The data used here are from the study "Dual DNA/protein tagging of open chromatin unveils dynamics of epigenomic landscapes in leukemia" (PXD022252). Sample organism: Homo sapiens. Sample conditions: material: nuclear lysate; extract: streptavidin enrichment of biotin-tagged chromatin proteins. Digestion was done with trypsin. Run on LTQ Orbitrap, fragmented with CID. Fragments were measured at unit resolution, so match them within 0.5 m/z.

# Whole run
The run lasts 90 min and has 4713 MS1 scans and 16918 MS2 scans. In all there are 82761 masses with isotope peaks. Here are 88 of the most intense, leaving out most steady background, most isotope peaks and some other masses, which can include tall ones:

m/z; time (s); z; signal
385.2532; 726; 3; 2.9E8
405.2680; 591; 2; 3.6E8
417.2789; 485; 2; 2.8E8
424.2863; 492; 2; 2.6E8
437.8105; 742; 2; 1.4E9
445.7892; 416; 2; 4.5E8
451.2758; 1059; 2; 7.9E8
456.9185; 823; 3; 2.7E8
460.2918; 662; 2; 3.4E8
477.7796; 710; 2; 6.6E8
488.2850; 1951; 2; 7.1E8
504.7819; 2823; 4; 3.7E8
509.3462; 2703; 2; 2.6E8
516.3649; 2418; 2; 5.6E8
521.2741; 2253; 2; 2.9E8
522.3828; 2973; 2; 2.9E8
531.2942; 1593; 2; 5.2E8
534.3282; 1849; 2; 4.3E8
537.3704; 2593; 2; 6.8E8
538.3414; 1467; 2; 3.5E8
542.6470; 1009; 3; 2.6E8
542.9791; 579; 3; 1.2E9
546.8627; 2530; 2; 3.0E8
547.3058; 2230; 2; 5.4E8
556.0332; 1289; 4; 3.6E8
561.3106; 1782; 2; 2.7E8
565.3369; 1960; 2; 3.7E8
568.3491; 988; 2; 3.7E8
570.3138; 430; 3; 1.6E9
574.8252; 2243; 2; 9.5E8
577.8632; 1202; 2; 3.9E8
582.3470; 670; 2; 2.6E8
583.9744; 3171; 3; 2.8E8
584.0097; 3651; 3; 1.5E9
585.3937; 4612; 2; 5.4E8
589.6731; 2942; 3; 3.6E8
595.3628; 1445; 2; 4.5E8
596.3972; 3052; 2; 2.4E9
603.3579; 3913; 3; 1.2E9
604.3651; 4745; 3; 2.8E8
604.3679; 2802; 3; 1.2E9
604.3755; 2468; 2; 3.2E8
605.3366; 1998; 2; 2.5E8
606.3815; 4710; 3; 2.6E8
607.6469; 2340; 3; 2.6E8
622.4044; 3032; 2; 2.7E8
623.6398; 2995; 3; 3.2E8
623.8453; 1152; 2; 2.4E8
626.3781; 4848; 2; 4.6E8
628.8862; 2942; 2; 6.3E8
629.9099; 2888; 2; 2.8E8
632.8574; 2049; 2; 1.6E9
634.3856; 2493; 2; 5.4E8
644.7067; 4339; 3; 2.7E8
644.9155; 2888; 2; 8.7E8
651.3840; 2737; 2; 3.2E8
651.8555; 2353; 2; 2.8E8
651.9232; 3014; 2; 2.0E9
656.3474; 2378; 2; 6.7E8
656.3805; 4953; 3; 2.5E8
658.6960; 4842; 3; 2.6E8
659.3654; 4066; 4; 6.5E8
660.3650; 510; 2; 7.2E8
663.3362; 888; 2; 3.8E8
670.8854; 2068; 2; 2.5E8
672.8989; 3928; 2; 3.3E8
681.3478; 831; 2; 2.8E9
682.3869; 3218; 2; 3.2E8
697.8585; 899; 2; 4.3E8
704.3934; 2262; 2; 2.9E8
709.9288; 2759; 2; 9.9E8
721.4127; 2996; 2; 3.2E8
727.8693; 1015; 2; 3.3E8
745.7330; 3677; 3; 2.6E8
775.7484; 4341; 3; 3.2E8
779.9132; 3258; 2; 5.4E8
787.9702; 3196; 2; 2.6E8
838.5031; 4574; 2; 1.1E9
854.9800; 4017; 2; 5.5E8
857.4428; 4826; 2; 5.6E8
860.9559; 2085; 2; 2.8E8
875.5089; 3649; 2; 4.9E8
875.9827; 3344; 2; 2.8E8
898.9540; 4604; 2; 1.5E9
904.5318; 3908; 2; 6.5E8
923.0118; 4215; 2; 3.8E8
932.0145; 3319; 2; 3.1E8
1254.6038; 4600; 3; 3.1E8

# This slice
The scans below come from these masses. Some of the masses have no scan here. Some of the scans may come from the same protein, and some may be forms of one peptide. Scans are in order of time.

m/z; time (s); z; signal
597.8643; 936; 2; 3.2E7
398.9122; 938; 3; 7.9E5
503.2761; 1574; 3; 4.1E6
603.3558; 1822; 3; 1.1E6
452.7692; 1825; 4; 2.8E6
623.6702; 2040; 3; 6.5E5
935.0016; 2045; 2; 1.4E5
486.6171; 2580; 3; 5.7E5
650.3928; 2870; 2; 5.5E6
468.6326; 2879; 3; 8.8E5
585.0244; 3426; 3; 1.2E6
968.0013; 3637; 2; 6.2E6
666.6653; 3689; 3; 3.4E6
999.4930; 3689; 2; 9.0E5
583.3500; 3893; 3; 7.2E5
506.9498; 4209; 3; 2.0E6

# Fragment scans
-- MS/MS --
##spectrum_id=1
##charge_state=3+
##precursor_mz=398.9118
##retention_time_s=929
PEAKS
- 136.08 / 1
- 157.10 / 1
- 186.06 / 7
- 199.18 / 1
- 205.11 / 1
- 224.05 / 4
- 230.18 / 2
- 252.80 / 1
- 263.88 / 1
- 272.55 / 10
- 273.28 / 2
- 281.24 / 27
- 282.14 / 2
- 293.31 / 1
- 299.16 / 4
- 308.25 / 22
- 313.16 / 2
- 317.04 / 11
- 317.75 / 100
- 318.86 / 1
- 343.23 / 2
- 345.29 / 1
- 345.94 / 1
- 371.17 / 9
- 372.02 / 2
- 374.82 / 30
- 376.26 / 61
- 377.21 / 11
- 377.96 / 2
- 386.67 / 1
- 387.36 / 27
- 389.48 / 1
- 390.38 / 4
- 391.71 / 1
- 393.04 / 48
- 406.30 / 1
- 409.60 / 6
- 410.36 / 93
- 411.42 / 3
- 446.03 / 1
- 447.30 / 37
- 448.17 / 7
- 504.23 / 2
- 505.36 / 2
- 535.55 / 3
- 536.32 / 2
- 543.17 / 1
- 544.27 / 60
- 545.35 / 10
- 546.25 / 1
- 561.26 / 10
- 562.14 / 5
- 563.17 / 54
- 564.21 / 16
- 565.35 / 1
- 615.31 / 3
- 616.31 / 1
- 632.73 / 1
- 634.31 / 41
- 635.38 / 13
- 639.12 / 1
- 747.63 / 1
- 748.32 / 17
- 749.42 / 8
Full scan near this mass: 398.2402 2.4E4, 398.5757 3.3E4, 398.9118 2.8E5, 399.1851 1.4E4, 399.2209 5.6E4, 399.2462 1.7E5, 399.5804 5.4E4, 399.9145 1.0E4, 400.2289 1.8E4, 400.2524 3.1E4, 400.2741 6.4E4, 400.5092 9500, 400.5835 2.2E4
Putative IDs:
1) (+229.16)-LGYANAK(+229.16), almost certain, 99%
Identified fragments:
* 317.75 = b(4)^2
* 410.36 = b(6)^2
* 376.26 = y(1)
* 544.27 = y(3)-17
* 563.17 = b(3)
* 393.04 = p-18^3
* 634.31 = b(4)
* 447.30 = y(2)
* 374.82 = b(5)^2
* 281.24 = y(3)^2
* 748.32 = b(5)
* 564.21 = b(3) 13C
* 635.38 = b(4) 13C
* 377.21 = y(1) 13C
* 317.04 = y(4)^2
* 545.35 = y(3)-17 13C
* 561.26 = y(3)
* 749.42 = b(5) 13C
* 448.17 = y(2) 13C
* 562.14 = y(3) 13C
* 224.05 = y(2)^2
* 615.31 = y(4)-17
* 343.23 = b(1)

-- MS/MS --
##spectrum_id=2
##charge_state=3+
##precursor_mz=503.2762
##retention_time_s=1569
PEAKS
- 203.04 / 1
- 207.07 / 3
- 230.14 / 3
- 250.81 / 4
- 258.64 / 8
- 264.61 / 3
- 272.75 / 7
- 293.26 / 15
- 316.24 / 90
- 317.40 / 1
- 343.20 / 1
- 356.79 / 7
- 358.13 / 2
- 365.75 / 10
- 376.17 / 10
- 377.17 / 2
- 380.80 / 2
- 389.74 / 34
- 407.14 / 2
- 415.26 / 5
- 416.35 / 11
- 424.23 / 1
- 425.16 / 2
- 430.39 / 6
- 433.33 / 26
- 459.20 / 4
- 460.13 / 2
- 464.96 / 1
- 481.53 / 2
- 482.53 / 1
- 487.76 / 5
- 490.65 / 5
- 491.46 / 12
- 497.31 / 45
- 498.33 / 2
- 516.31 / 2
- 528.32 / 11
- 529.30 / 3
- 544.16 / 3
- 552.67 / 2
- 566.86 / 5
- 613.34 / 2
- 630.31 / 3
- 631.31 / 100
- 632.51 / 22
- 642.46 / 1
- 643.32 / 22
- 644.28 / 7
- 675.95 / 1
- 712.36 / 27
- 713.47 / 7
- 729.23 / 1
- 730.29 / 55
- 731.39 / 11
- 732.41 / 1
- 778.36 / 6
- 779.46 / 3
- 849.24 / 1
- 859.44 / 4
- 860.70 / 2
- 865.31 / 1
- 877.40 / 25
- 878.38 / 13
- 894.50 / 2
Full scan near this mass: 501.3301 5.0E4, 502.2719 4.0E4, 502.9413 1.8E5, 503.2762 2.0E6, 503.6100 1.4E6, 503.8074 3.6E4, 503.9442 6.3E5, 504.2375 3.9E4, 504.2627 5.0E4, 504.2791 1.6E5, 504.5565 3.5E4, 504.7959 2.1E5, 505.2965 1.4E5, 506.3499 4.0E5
Putative IDs:
1) (+229.16)-QGLDSFDT(-18.01)GK(+229.16), highly likely, 85%
2) none of these, less likely, 15%
Identified fragments:
* 631.31 = y(4)
* 316.24 = y(4)^2
* 730.29 = b(5)
* 389.74 = y(5)^2
* 712.36 = b(5)-18
* 433.33 = y(2) or y(6)^2
* 877.40 = b(6)
* 643.32 = b(4)
* 632.51 = y(4) 13C
* 878.38 = b(6) 13C
* 731.39 = b(5) 13C
* 528.32 = b(3)
* 376.17 = y(1)
* 365.75 = b(5)^2
* 258.64 = y(3)^2
* 713.47 = b(5)-18 13C
* 356.79 = b(5)-18^2
* 644.28 = b(4) 13C
* 778.36 = y(5)
* 487.76 = b(7)-18^2
* 490.65 = y(7)^2
* 859.44 = b(6)-18
* 779.46 = y(5) 13C
* 358.13 = b(1)
* 613.34 = y(4)-18
* 377.17 = y(1) 13C

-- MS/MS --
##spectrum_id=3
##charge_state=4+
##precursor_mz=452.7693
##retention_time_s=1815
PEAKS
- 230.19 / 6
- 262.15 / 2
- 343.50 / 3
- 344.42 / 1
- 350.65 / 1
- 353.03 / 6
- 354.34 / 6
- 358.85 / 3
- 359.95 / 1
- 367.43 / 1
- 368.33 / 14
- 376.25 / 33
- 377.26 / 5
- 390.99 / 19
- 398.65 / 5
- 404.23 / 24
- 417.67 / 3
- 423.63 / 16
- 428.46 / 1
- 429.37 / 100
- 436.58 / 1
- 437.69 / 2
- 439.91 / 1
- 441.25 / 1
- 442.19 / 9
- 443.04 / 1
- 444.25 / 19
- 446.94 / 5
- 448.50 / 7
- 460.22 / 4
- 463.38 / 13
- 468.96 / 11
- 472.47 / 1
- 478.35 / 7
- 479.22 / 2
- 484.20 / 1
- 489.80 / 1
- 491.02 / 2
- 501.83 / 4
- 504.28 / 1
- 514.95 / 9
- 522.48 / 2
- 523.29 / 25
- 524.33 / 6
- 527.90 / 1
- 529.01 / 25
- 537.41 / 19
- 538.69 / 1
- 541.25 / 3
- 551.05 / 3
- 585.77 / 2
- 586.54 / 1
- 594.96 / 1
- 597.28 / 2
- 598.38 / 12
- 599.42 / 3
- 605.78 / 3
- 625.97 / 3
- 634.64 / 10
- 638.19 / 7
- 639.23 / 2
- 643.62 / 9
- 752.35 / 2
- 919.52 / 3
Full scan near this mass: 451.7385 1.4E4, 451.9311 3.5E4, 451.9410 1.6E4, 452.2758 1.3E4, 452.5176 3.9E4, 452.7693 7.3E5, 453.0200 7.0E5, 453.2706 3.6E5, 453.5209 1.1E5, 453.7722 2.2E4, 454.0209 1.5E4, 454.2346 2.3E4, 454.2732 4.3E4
Putative IDs:
1) (+229.16)-IVVGHAIHNDFK(+229.16), almost certain, 99%
Identified fragments:
* 429.37 = b(10)^3
* 376.25 = y(1)
* 523.29 = y(2)
* 529.01 = b(8)^2
* 404.23 = b(6)^2 or y(8)^3
* 390.99 = b(9)^3
* 537.41 = y(7)^2
* 368.33 = b(5)^2
* 598.38 = b(4)
* 634.64 = y(9)^2 or b(10)-18^2
* 643.62 = b(10)^2
* 442.19 = b(2)
* 638.19 = y(3)
* 524.33 = y(2) 13C
* 377.26 = y(1) 13C
* 460.22 = b(7)^2
* 501.83 = y(6)^2
* 605.78 = y(8)^2
* 541.25 = b(3)
* 919.52 = b(7)
* 599.42 = b(4) 13C
* 639.23 = y(3) 13C
* 443.04 = b(2) 13C

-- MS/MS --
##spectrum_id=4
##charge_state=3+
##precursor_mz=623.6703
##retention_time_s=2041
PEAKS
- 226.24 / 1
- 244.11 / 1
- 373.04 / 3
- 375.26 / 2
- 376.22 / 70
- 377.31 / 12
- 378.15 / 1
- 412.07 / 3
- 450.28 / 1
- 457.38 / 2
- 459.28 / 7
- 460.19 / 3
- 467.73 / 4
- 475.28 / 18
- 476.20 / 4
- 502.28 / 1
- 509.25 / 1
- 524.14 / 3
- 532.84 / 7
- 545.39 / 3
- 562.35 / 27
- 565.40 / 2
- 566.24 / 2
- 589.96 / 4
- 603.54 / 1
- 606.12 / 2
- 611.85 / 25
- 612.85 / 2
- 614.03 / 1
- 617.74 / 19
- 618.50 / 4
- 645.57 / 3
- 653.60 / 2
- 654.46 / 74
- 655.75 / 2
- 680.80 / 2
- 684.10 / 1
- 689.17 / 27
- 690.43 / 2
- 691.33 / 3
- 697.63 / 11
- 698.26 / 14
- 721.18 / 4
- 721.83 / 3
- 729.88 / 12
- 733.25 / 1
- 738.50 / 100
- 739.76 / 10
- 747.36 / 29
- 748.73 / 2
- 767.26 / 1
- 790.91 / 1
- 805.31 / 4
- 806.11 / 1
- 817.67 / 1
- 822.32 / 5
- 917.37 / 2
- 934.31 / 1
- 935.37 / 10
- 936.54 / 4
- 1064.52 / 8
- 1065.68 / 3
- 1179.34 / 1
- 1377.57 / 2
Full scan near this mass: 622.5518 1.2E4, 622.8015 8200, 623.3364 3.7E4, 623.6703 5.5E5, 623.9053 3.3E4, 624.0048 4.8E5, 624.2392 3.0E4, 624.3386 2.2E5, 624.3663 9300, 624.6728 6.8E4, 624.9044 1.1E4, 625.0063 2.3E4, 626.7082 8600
Putative IDs:
1) (+229.16)-ENTFTIENESVK(+229.16), almost certain, 99%
Identified fragments:
* 738.50 = b(11)-18^2
* 654.46 = b(9)^2
* 376.22 = y(1)
* 562.35 = y(3)
* 617.74 = p-18^3
* 475.28 = y(2)
* 698.26 = b(10)^2
* 377.31 = y(1) 13C
* 935.37 = b(6)
* 1064.52 = b(7)
* 532.84 = b(7)^2
* 822.32 = b(5)
* 589.96 = b(8)^2
* 936.54 = b(6) 13C
* 476.20 = y(2) 13C
* 721.18 = b(4)
* 467.73 = y(6)^2
* 545.39 = y(3)-17
* 1065.68 = b(7) 13C
* 691.33 = y(4)

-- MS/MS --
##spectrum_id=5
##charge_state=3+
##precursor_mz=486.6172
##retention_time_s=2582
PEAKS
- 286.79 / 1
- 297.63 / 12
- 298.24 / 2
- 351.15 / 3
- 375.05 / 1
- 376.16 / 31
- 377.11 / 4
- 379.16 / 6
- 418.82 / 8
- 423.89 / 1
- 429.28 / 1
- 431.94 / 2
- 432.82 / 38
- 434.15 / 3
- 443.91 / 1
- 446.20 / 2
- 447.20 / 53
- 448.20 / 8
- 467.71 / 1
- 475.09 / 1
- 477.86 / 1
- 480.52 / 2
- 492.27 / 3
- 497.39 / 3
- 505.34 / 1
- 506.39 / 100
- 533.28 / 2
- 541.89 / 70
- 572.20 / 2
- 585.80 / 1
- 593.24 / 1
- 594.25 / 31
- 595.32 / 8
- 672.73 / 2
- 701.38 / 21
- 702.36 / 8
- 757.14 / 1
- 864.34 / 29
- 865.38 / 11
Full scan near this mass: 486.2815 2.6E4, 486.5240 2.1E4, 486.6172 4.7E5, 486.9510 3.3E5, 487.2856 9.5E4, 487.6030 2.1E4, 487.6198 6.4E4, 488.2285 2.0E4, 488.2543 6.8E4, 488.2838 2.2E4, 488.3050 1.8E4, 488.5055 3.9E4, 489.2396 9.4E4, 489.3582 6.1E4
Putative IDs:
1) (+229.16)-TIQEYFAK(+229.16), almost certain, 99%
Identified fragments:
* 506.39 = b(6)^2
* 541.89 = b(7)^2
* 447.20 = y(2)
* 432.82 = b(5)^2
* 594.25 = y(3)
* 376.16 = y(1)
* 864.34 = b(5)
* 701.38 = b(4)
* 297.63 = y(3)^2
* 865.38 = b(5) 13C
* 448.20 = y(2) 13C
* 595.32 = y(3) 13C
* 702.36 = b(4) 13C
* 379.16 = y(4)^2
* 377.11 = y(1) 13C
* 497.39 = b(6)-18^2
* 351.15 = b(4)^2
* 480.52 = p-18^3

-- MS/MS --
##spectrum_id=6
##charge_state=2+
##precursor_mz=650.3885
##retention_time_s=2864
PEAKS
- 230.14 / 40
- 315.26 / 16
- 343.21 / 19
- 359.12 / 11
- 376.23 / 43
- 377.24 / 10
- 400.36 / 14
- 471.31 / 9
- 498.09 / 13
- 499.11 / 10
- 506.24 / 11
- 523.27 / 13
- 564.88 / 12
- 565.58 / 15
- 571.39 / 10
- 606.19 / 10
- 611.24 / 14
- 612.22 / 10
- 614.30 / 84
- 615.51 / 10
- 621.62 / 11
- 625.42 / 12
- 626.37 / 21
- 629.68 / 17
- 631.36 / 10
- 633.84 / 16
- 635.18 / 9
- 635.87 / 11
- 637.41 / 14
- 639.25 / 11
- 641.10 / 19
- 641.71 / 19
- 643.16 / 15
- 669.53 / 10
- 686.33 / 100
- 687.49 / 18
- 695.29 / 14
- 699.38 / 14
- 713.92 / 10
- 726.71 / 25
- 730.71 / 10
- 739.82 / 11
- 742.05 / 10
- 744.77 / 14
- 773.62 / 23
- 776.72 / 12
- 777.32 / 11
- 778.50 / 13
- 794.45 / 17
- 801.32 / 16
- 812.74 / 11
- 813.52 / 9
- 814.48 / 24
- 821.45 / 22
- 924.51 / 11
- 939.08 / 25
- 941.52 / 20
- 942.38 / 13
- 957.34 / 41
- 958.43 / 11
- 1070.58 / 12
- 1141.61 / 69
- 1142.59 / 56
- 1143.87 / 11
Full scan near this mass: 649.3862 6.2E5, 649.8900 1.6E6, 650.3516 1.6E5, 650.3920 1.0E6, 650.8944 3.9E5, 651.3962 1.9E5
Putative IDs:
1) (+229.16)-IGVDYFK(+229.16), almost certain, 99%
Identified fragments:
* 686.33 = y(3)
* 614.30 = b(4)
* 376.23 = y(1)
* 957.34 = y(6)
* 343.21 = b(1)
* 687.49 = y(3) 13C
* 315.26 = a(1)
* 801.32 = y(4)
* 400.36 = b(2)
* 523.27 = y(2)
* 777.32 = b(5)
* 506.24 = y(2)-17
* 924.51 = b(6)
* 958.43 = y(6) 13C
* 377.24 = y(1) 13C
* 471.31 = a(3)

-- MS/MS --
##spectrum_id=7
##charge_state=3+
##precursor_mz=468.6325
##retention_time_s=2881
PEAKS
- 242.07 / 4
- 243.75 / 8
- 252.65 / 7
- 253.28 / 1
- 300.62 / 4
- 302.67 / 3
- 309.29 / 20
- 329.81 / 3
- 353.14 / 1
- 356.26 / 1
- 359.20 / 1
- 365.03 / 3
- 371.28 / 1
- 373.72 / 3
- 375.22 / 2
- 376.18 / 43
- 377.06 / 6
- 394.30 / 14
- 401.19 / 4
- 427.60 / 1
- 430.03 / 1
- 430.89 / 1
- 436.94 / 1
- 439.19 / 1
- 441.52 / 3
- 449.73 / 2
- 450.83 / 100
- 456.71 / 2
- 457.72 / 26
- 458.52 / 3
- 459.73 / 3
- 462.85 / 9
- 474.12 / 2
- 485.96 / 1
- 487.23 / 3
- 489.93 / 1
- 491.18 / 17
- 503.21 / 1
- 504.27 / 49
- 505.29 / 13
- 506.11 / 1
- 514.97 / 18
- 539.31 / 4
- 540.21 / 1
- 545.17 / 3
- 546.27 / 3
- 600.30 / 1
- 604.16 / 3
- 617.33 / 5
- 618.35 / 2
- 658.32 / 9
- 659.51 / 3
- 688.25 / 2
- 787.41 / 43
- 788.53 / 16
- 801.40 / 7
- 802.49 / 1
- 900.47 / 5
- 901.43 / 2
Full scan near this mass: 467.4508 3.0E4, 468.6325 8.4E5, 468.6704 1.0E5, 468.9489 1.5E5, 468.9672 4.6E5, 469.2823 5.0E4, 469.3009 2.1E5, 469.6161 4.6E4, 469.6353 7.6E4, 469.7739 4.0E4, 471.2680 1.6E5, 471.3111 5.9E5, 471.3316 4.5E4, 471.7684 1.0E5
Putative IDs:
1) (+229.16)-TTLLELQK(+229.16), almost certain, 98%
Identified fragments:
* 450.83 = b(6)^2
* 504.27 = y(2)
* 376.18 = y(1)
* 787.41 = b(5)
* 309.29 = y(3)^2
* 514.97 = b(7)^2
* 788.53 = b(5) 13C
* 394.30 = b(5)^2
* 505.29 = y(2) 13C
* 658.32 = b(4)
* 462.85 = p-18^3
* 252.65 = y(2)^2
* 377.06 = y(1) 13C
* 617.33 = y(3)
* 900.47 = b(6)
* 329.81 = b(4)^2
* 545.17 = b(3)
* 373.72 = y(4)^2
* 659.51 = b(4) 13C
* 618.35 = y(3) 13C
* 901.43 = b(6) 13C

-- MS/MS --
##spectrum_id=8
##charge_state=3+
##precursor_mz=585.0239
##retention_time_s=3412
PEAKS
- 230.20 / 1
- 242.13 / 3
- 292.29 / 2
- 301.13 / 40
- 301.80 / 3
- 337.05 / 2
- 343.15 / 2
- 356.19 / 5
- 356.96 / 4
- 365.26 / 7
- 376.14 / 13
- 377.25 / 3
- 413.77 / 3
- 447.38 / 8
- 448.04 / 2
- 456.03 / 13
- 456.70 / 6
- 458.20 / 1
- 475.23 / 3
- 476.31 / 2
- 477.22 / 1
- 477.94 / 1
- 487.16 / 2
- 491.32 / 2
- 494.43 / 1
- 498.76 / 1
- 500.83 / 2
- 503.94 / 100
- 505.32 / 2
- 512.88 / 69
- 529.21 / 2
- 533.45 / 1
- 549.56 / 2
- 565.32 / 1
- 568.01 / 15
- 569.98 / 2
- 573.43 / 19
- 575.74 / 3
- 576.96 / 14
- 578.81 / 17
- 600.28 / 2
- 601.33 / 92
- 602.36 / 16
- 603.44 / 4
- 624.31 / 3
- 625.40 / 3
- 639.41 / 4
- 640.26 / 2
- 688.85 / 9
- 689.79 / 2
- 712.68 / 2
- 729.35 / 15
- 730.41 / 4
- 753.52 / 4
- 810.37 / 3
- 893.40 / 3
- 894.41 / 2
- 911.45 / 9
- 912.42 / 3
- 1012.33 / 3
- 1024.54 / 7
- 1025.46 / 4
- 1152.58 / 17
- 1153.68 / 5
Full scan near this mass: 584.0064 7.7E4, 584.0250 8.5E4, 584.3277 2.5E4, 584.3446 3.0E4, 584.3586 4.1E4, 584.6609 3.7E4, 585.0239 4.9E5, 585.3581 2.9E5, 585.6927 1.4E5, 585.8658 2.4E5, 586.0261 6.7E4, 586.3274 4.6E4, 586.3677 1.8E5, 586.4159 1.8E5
Putative IDs:
1) (+229.16)-LPALEGTLQPQK(+229.16), almost certain, 99%
Identified fragments:
* 503.94 = b(8)-18^2
* 601.33 = y(3)
* 512.88 = b(8)^2
* 301.13 = y(3)^2
* 1152.58 = b(9)
* 602.36 = y(3) 13C
* 729.35 = y(4)
* 568.01 = b(9)-18^2
* 576.96 = b(9)^2
* 376.14 = y(1)
* 456.03 = b(7)^2
* 911.45 = b(7)
* 447.38 = b(7)-18^2
* 1024.54 = b(8)
* 365.26 = y(4)^2
* 1153.68 = b(9) 13C
* 753.52 = b(5)
* 730.41 = y(4) 13C
* 1025.46 = b(8) 13C
* 893.40 = b(7)-18
* 810.37 = b(6)
* 625.40 = b(10)^2
* 912.42 = b(7) 13C
* 377.25 = y(1) 13C
* 624.31 = b(4)
* 500.83 = y(7)^2
* 343.15 = b(1)
* 894.41 = b(7)-18 13C

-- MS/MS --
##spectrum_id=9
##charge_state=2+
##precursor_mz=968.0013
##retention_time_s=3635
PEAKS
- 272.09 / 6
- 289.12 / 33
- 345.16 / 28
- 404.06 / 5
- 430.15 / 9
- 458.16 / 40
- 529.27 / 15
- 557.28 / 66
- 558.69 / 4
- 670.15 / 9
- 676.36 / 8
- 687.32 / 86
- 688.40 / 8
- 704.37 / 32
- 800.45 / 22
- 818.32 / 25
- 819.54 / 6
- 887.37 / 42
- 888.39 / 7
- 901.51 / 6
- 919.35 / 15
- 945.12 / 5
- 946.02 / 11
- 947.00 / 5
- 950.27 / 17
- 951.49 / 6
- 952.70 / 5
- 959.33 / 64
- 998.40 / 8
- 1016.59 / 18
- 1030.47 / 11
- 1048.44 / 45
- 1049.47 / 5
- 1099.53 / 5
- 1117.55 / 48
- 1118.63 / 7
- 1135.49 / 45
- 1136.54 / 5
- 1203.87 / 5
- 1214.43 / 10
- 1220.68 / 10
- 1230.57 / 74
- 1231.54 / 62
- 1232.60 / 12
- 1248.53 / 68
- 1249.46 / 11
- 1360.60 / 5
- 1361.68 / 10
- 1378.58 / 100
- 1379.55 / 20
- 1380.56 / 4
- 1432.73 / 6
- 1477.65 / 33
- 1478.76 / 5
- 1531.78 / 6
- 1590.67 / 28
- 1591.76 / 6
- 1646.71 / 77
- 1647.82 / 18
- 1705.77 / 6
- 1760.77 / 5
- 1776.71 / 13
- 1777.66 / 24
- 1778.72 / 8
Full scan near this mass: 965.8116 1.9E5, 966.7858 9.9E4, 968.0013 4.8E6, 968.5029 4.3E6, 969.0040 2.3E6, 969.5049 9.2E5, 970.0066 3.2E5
Putative IDs:
1) (+229.16)-DLVFNTESLPSVDNR, almost certain, 99%
Identified fragments:
* 1378.58 = y(12)
* 687.32 = y(6)
* 1646.71 = b(13)
* 1230.57 = b(9)-18
* 1248.53 = b(9)
* 557.28 = b(3)
* 959.33 = p-18^2
* 1231.54 = y(11)
* 1117.55 = y(10)
* 1048.44 = b(7)
* 1135.49 = b(8)
* 887.37 = y(8)
* 458.16 = b(2)
* 289.12 = y(2)
* 1477.65 = y(13)
* 704.37 = b(4)
* 345.16 = b(1)
* 1590.67 = y(14)
* 818.32 = b(5)
* 800.45 = y(7) or b(5)-18
* 1379.55 = y(12) 13C
* 1647.82 = b(13) 13C
* 1016.59 = y(9)
* 529.27 = a(3)
* 919.35 = b(6)
* 1232.60 = y(11) 13C
* 1249.46 = b(9) 13C
* 1030.47 = b(7)-18
* 1214.43 = y(11)-17
* 1220.68 = a(9)
* 430.15 = a(2)
* 670.15 = y(6)-17
* 688.40 = y(6) 13C
* 998.40 = y(9)-18
* 676.36 = a(4)
* 888.39 = y(8) 13C
* 1591.76 = y(14) 13C
* 1531.78 = b(12)
* 1432.73 = b(11)
* 272.09 = y(2)-17
* 901.51 = b(6)-18
* 1049.47 = b(7) 13C
* 1478.76 = y(13) 13C
* 1760.77 = b(14)
* 1099.53 = y(10)-18
* 1360.60 = y(12)-18
* 404.06 = y(3)
* 1136.54 = b(8) 13C

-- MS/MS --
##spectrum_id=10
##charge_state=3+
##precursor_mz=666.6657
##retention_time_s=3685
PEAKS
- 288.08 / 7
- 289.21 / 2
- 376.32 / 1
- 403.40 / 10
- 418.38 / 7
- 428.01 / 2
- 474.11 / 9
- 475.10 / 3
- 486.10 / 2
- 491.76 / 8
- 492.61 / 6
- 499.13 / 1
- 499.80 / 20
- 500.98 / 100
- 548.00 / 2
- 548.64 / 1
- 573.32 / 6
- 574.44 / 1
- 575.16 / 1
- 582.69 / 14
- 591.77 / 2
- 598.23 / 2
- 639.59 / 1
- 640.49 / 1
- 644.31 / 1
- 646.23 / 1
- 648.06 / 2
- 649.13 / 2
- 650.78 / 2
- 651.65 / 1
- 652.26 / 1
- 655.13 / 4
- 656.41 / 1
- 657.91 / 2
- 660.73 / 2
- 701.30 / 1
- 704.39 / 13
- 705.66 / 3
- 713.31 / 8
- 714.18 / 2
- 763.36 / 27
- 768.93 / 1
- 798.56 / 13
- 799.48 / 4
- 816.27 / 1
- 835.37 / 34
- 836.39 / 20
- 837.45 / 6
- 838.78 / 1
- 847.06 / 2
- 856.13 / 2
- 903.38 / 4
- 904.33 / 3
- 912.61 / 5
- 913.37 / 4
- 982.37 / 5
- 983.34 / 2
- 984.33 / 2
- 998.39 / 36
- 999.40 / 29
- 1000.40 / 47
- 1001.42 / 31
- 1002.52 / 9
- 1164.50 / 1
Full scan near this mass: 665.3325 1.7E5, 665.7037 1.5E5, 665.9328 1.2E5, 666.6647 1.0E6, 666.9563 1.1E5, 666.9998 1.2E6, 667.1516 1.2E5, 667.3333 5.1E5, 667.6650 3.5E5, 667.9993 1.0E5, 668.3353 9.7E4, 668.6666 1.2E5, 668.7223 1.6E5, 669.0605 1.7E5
Putative IDs:
1) (+229.16)-MTIEMYPSDQVADLR, almost certain, 99%
Identified fragments:
* 500.98 = y(9)^2
* 1000.40 = y(9)
* 998.39 = b(6)
* 835.37 = b(5)
* 1001.42 = y(9) 13C
* 999.40 = b(6) 13C
* 763.36 = b(11)^2
* 499.80 = b(6)^2
* 836.39 = b(5) 13C
* 582.69 = y(10)^2 or b(8)-18^2
* 704.39 = b(4)
* 798.56 = b(12)^2
* 403.40 = y(3)
* 474.11 = y(4)
* 713.31 = b(10)^2
* 491.76 = y(9)-18^2
* 288.08 = y(2)
* 573.32 = y(5)
* 912.61 = b(14)^2
* 903.38 = y(8)
* 475.10 = y(4) 13C
* 847.06 = b(13)-18^2
* 660.73 = p-18^3
* 574.44 = y(5) 13C

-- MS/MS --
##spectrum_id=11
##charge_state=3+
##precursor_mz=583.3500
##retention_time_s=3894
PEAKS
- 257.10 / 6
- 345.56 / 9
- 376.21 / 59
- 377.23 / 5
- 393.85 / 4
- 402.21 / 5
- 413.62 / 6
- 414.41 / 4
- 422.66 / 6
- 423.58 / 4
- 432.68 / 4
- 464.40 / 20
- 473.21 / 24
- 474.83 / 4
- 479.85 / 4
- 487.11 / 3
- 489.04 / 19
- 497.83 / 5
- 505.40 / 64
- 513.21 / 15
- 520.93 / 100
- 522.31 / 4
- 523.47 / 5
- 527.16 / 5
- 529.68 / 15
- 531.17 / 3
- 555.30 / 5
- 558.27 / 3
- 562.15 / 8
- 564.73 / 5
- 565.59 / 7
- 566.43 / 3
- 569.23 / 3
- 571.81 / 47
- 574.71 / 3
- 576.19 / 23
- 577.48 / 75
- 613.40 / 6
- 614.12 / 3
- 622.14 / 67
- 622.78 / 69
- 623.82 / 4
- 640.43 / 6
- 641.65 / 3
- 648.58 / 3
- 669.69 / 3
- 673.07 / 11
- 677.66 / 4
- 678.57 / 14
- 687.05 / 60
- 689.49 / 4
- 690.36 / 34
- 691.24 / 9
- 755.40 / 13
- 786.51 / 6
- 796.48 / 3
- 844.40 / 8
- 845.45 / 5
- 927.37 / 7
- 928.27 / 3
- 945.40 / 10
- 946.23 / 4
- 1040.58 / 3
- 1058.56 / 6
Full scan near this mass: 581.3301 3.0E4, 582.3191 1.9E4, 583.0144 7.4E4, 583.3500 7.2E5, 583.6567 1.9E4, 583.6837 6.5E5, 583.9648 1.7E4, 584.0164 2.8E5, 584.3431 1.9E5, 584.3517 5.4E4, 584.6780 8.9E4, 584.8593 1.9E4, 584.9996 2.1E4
Putative IDs:
1) (+229.16)-VILMSATLNAEK(+229.16), almost certain, 99%
Identified fragments:
* 520.93 = b(8)-18^2
* 577.48 = p-18^3
* 622.78 = b(10)^2
* 505.40 = y(2)
* 687.05 = b(11)^2
* 376.21 = y(1)
* 690.36 = y(4)
* 473.21 = b(7)^2
* 576.19 = y(3)
* 464.40 = b(7)-18^2
* 529.68 = b(8)^2
* 755.40 = b(5)-18
* 945.40 = b(7)
* 345.56 = y(4)^2
* 691.24 = y(4) 13C
* 844.40 = b(6)
* 1058.56 = b(8)
* 377.23 = y(1) 13C
* 845.45 = b(6) 13C
* 555.30 = b(3)
* 946.23 = b(7) 13C
* 558.27 = y(3)-18
* 1040.58 = b(8)-18

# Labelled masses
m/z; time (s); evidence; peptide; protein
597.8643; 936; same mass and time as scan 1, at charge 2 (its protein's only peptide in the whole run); (+229.16)-LGYANAK(+229.16); EIF2S3B (or a close relative) (rests on one peptide)
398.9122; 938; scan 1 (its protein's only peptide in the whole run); (+229.16)-LGYANAK(+229.16); EIF2S3B (or a close relative) (rests on one peptide)
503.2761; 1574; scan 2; (+229.16)-QGLDSFDT(-18.01)GK(+229.16); ELOA
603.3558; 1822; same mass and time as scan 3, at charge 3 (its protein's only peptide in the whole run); (+229.16)-IVVGHAIHNDFK(+229.16); ISG20L2 (rests on one peptide)
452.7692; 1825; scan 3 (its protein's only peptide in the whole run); (+229.16)-IVVGHAIHNDFK(+229.16); ISG20L2 (rests on one peptide)
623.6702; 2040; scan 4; (+229.16)-ENTFTIENESVK(+229.16); ELP2
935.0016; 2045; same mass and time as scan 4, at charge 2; (+229.16)-ENTFTIENESVK(+229.16); ELP2
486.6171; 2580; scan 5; (+229.16)-TIQEYFAK(+229.16); PINX1
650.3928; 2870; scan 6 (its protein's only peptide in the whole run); (+229.16)-IGVDYFK(+229.16); TTC14 (rests on one peptide)
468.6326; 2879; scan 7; (+229.16)-TTLLELQK(+229.16); USP34
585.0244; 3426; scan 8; (+229.16)-LPALEGTLQPQK(+229.16); MICAL3
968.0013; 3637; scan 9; (+229.16)-DLVFNTESLPSVDNR; USP34
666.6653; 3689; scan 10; (+229.16)-MTIEMYPSDQVADLR; USP34
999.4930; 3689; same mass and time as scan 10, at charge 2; (+229.16)-MTIEMYPSDQVADLR; USP34
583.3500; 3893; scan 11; (+229.16)-VILMSATLNAEK(+229.16); DHX36
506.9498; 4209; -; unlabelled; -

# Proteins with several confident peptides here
- Scans 7, 9 and 10: 3 peptides of Ubiquitin carboxyl-terminal hydrolase 34 (USP34, Q70CQ2). These scans cover residues 674-688, 1224-1238 and 1935-1942 of its 3546 residues.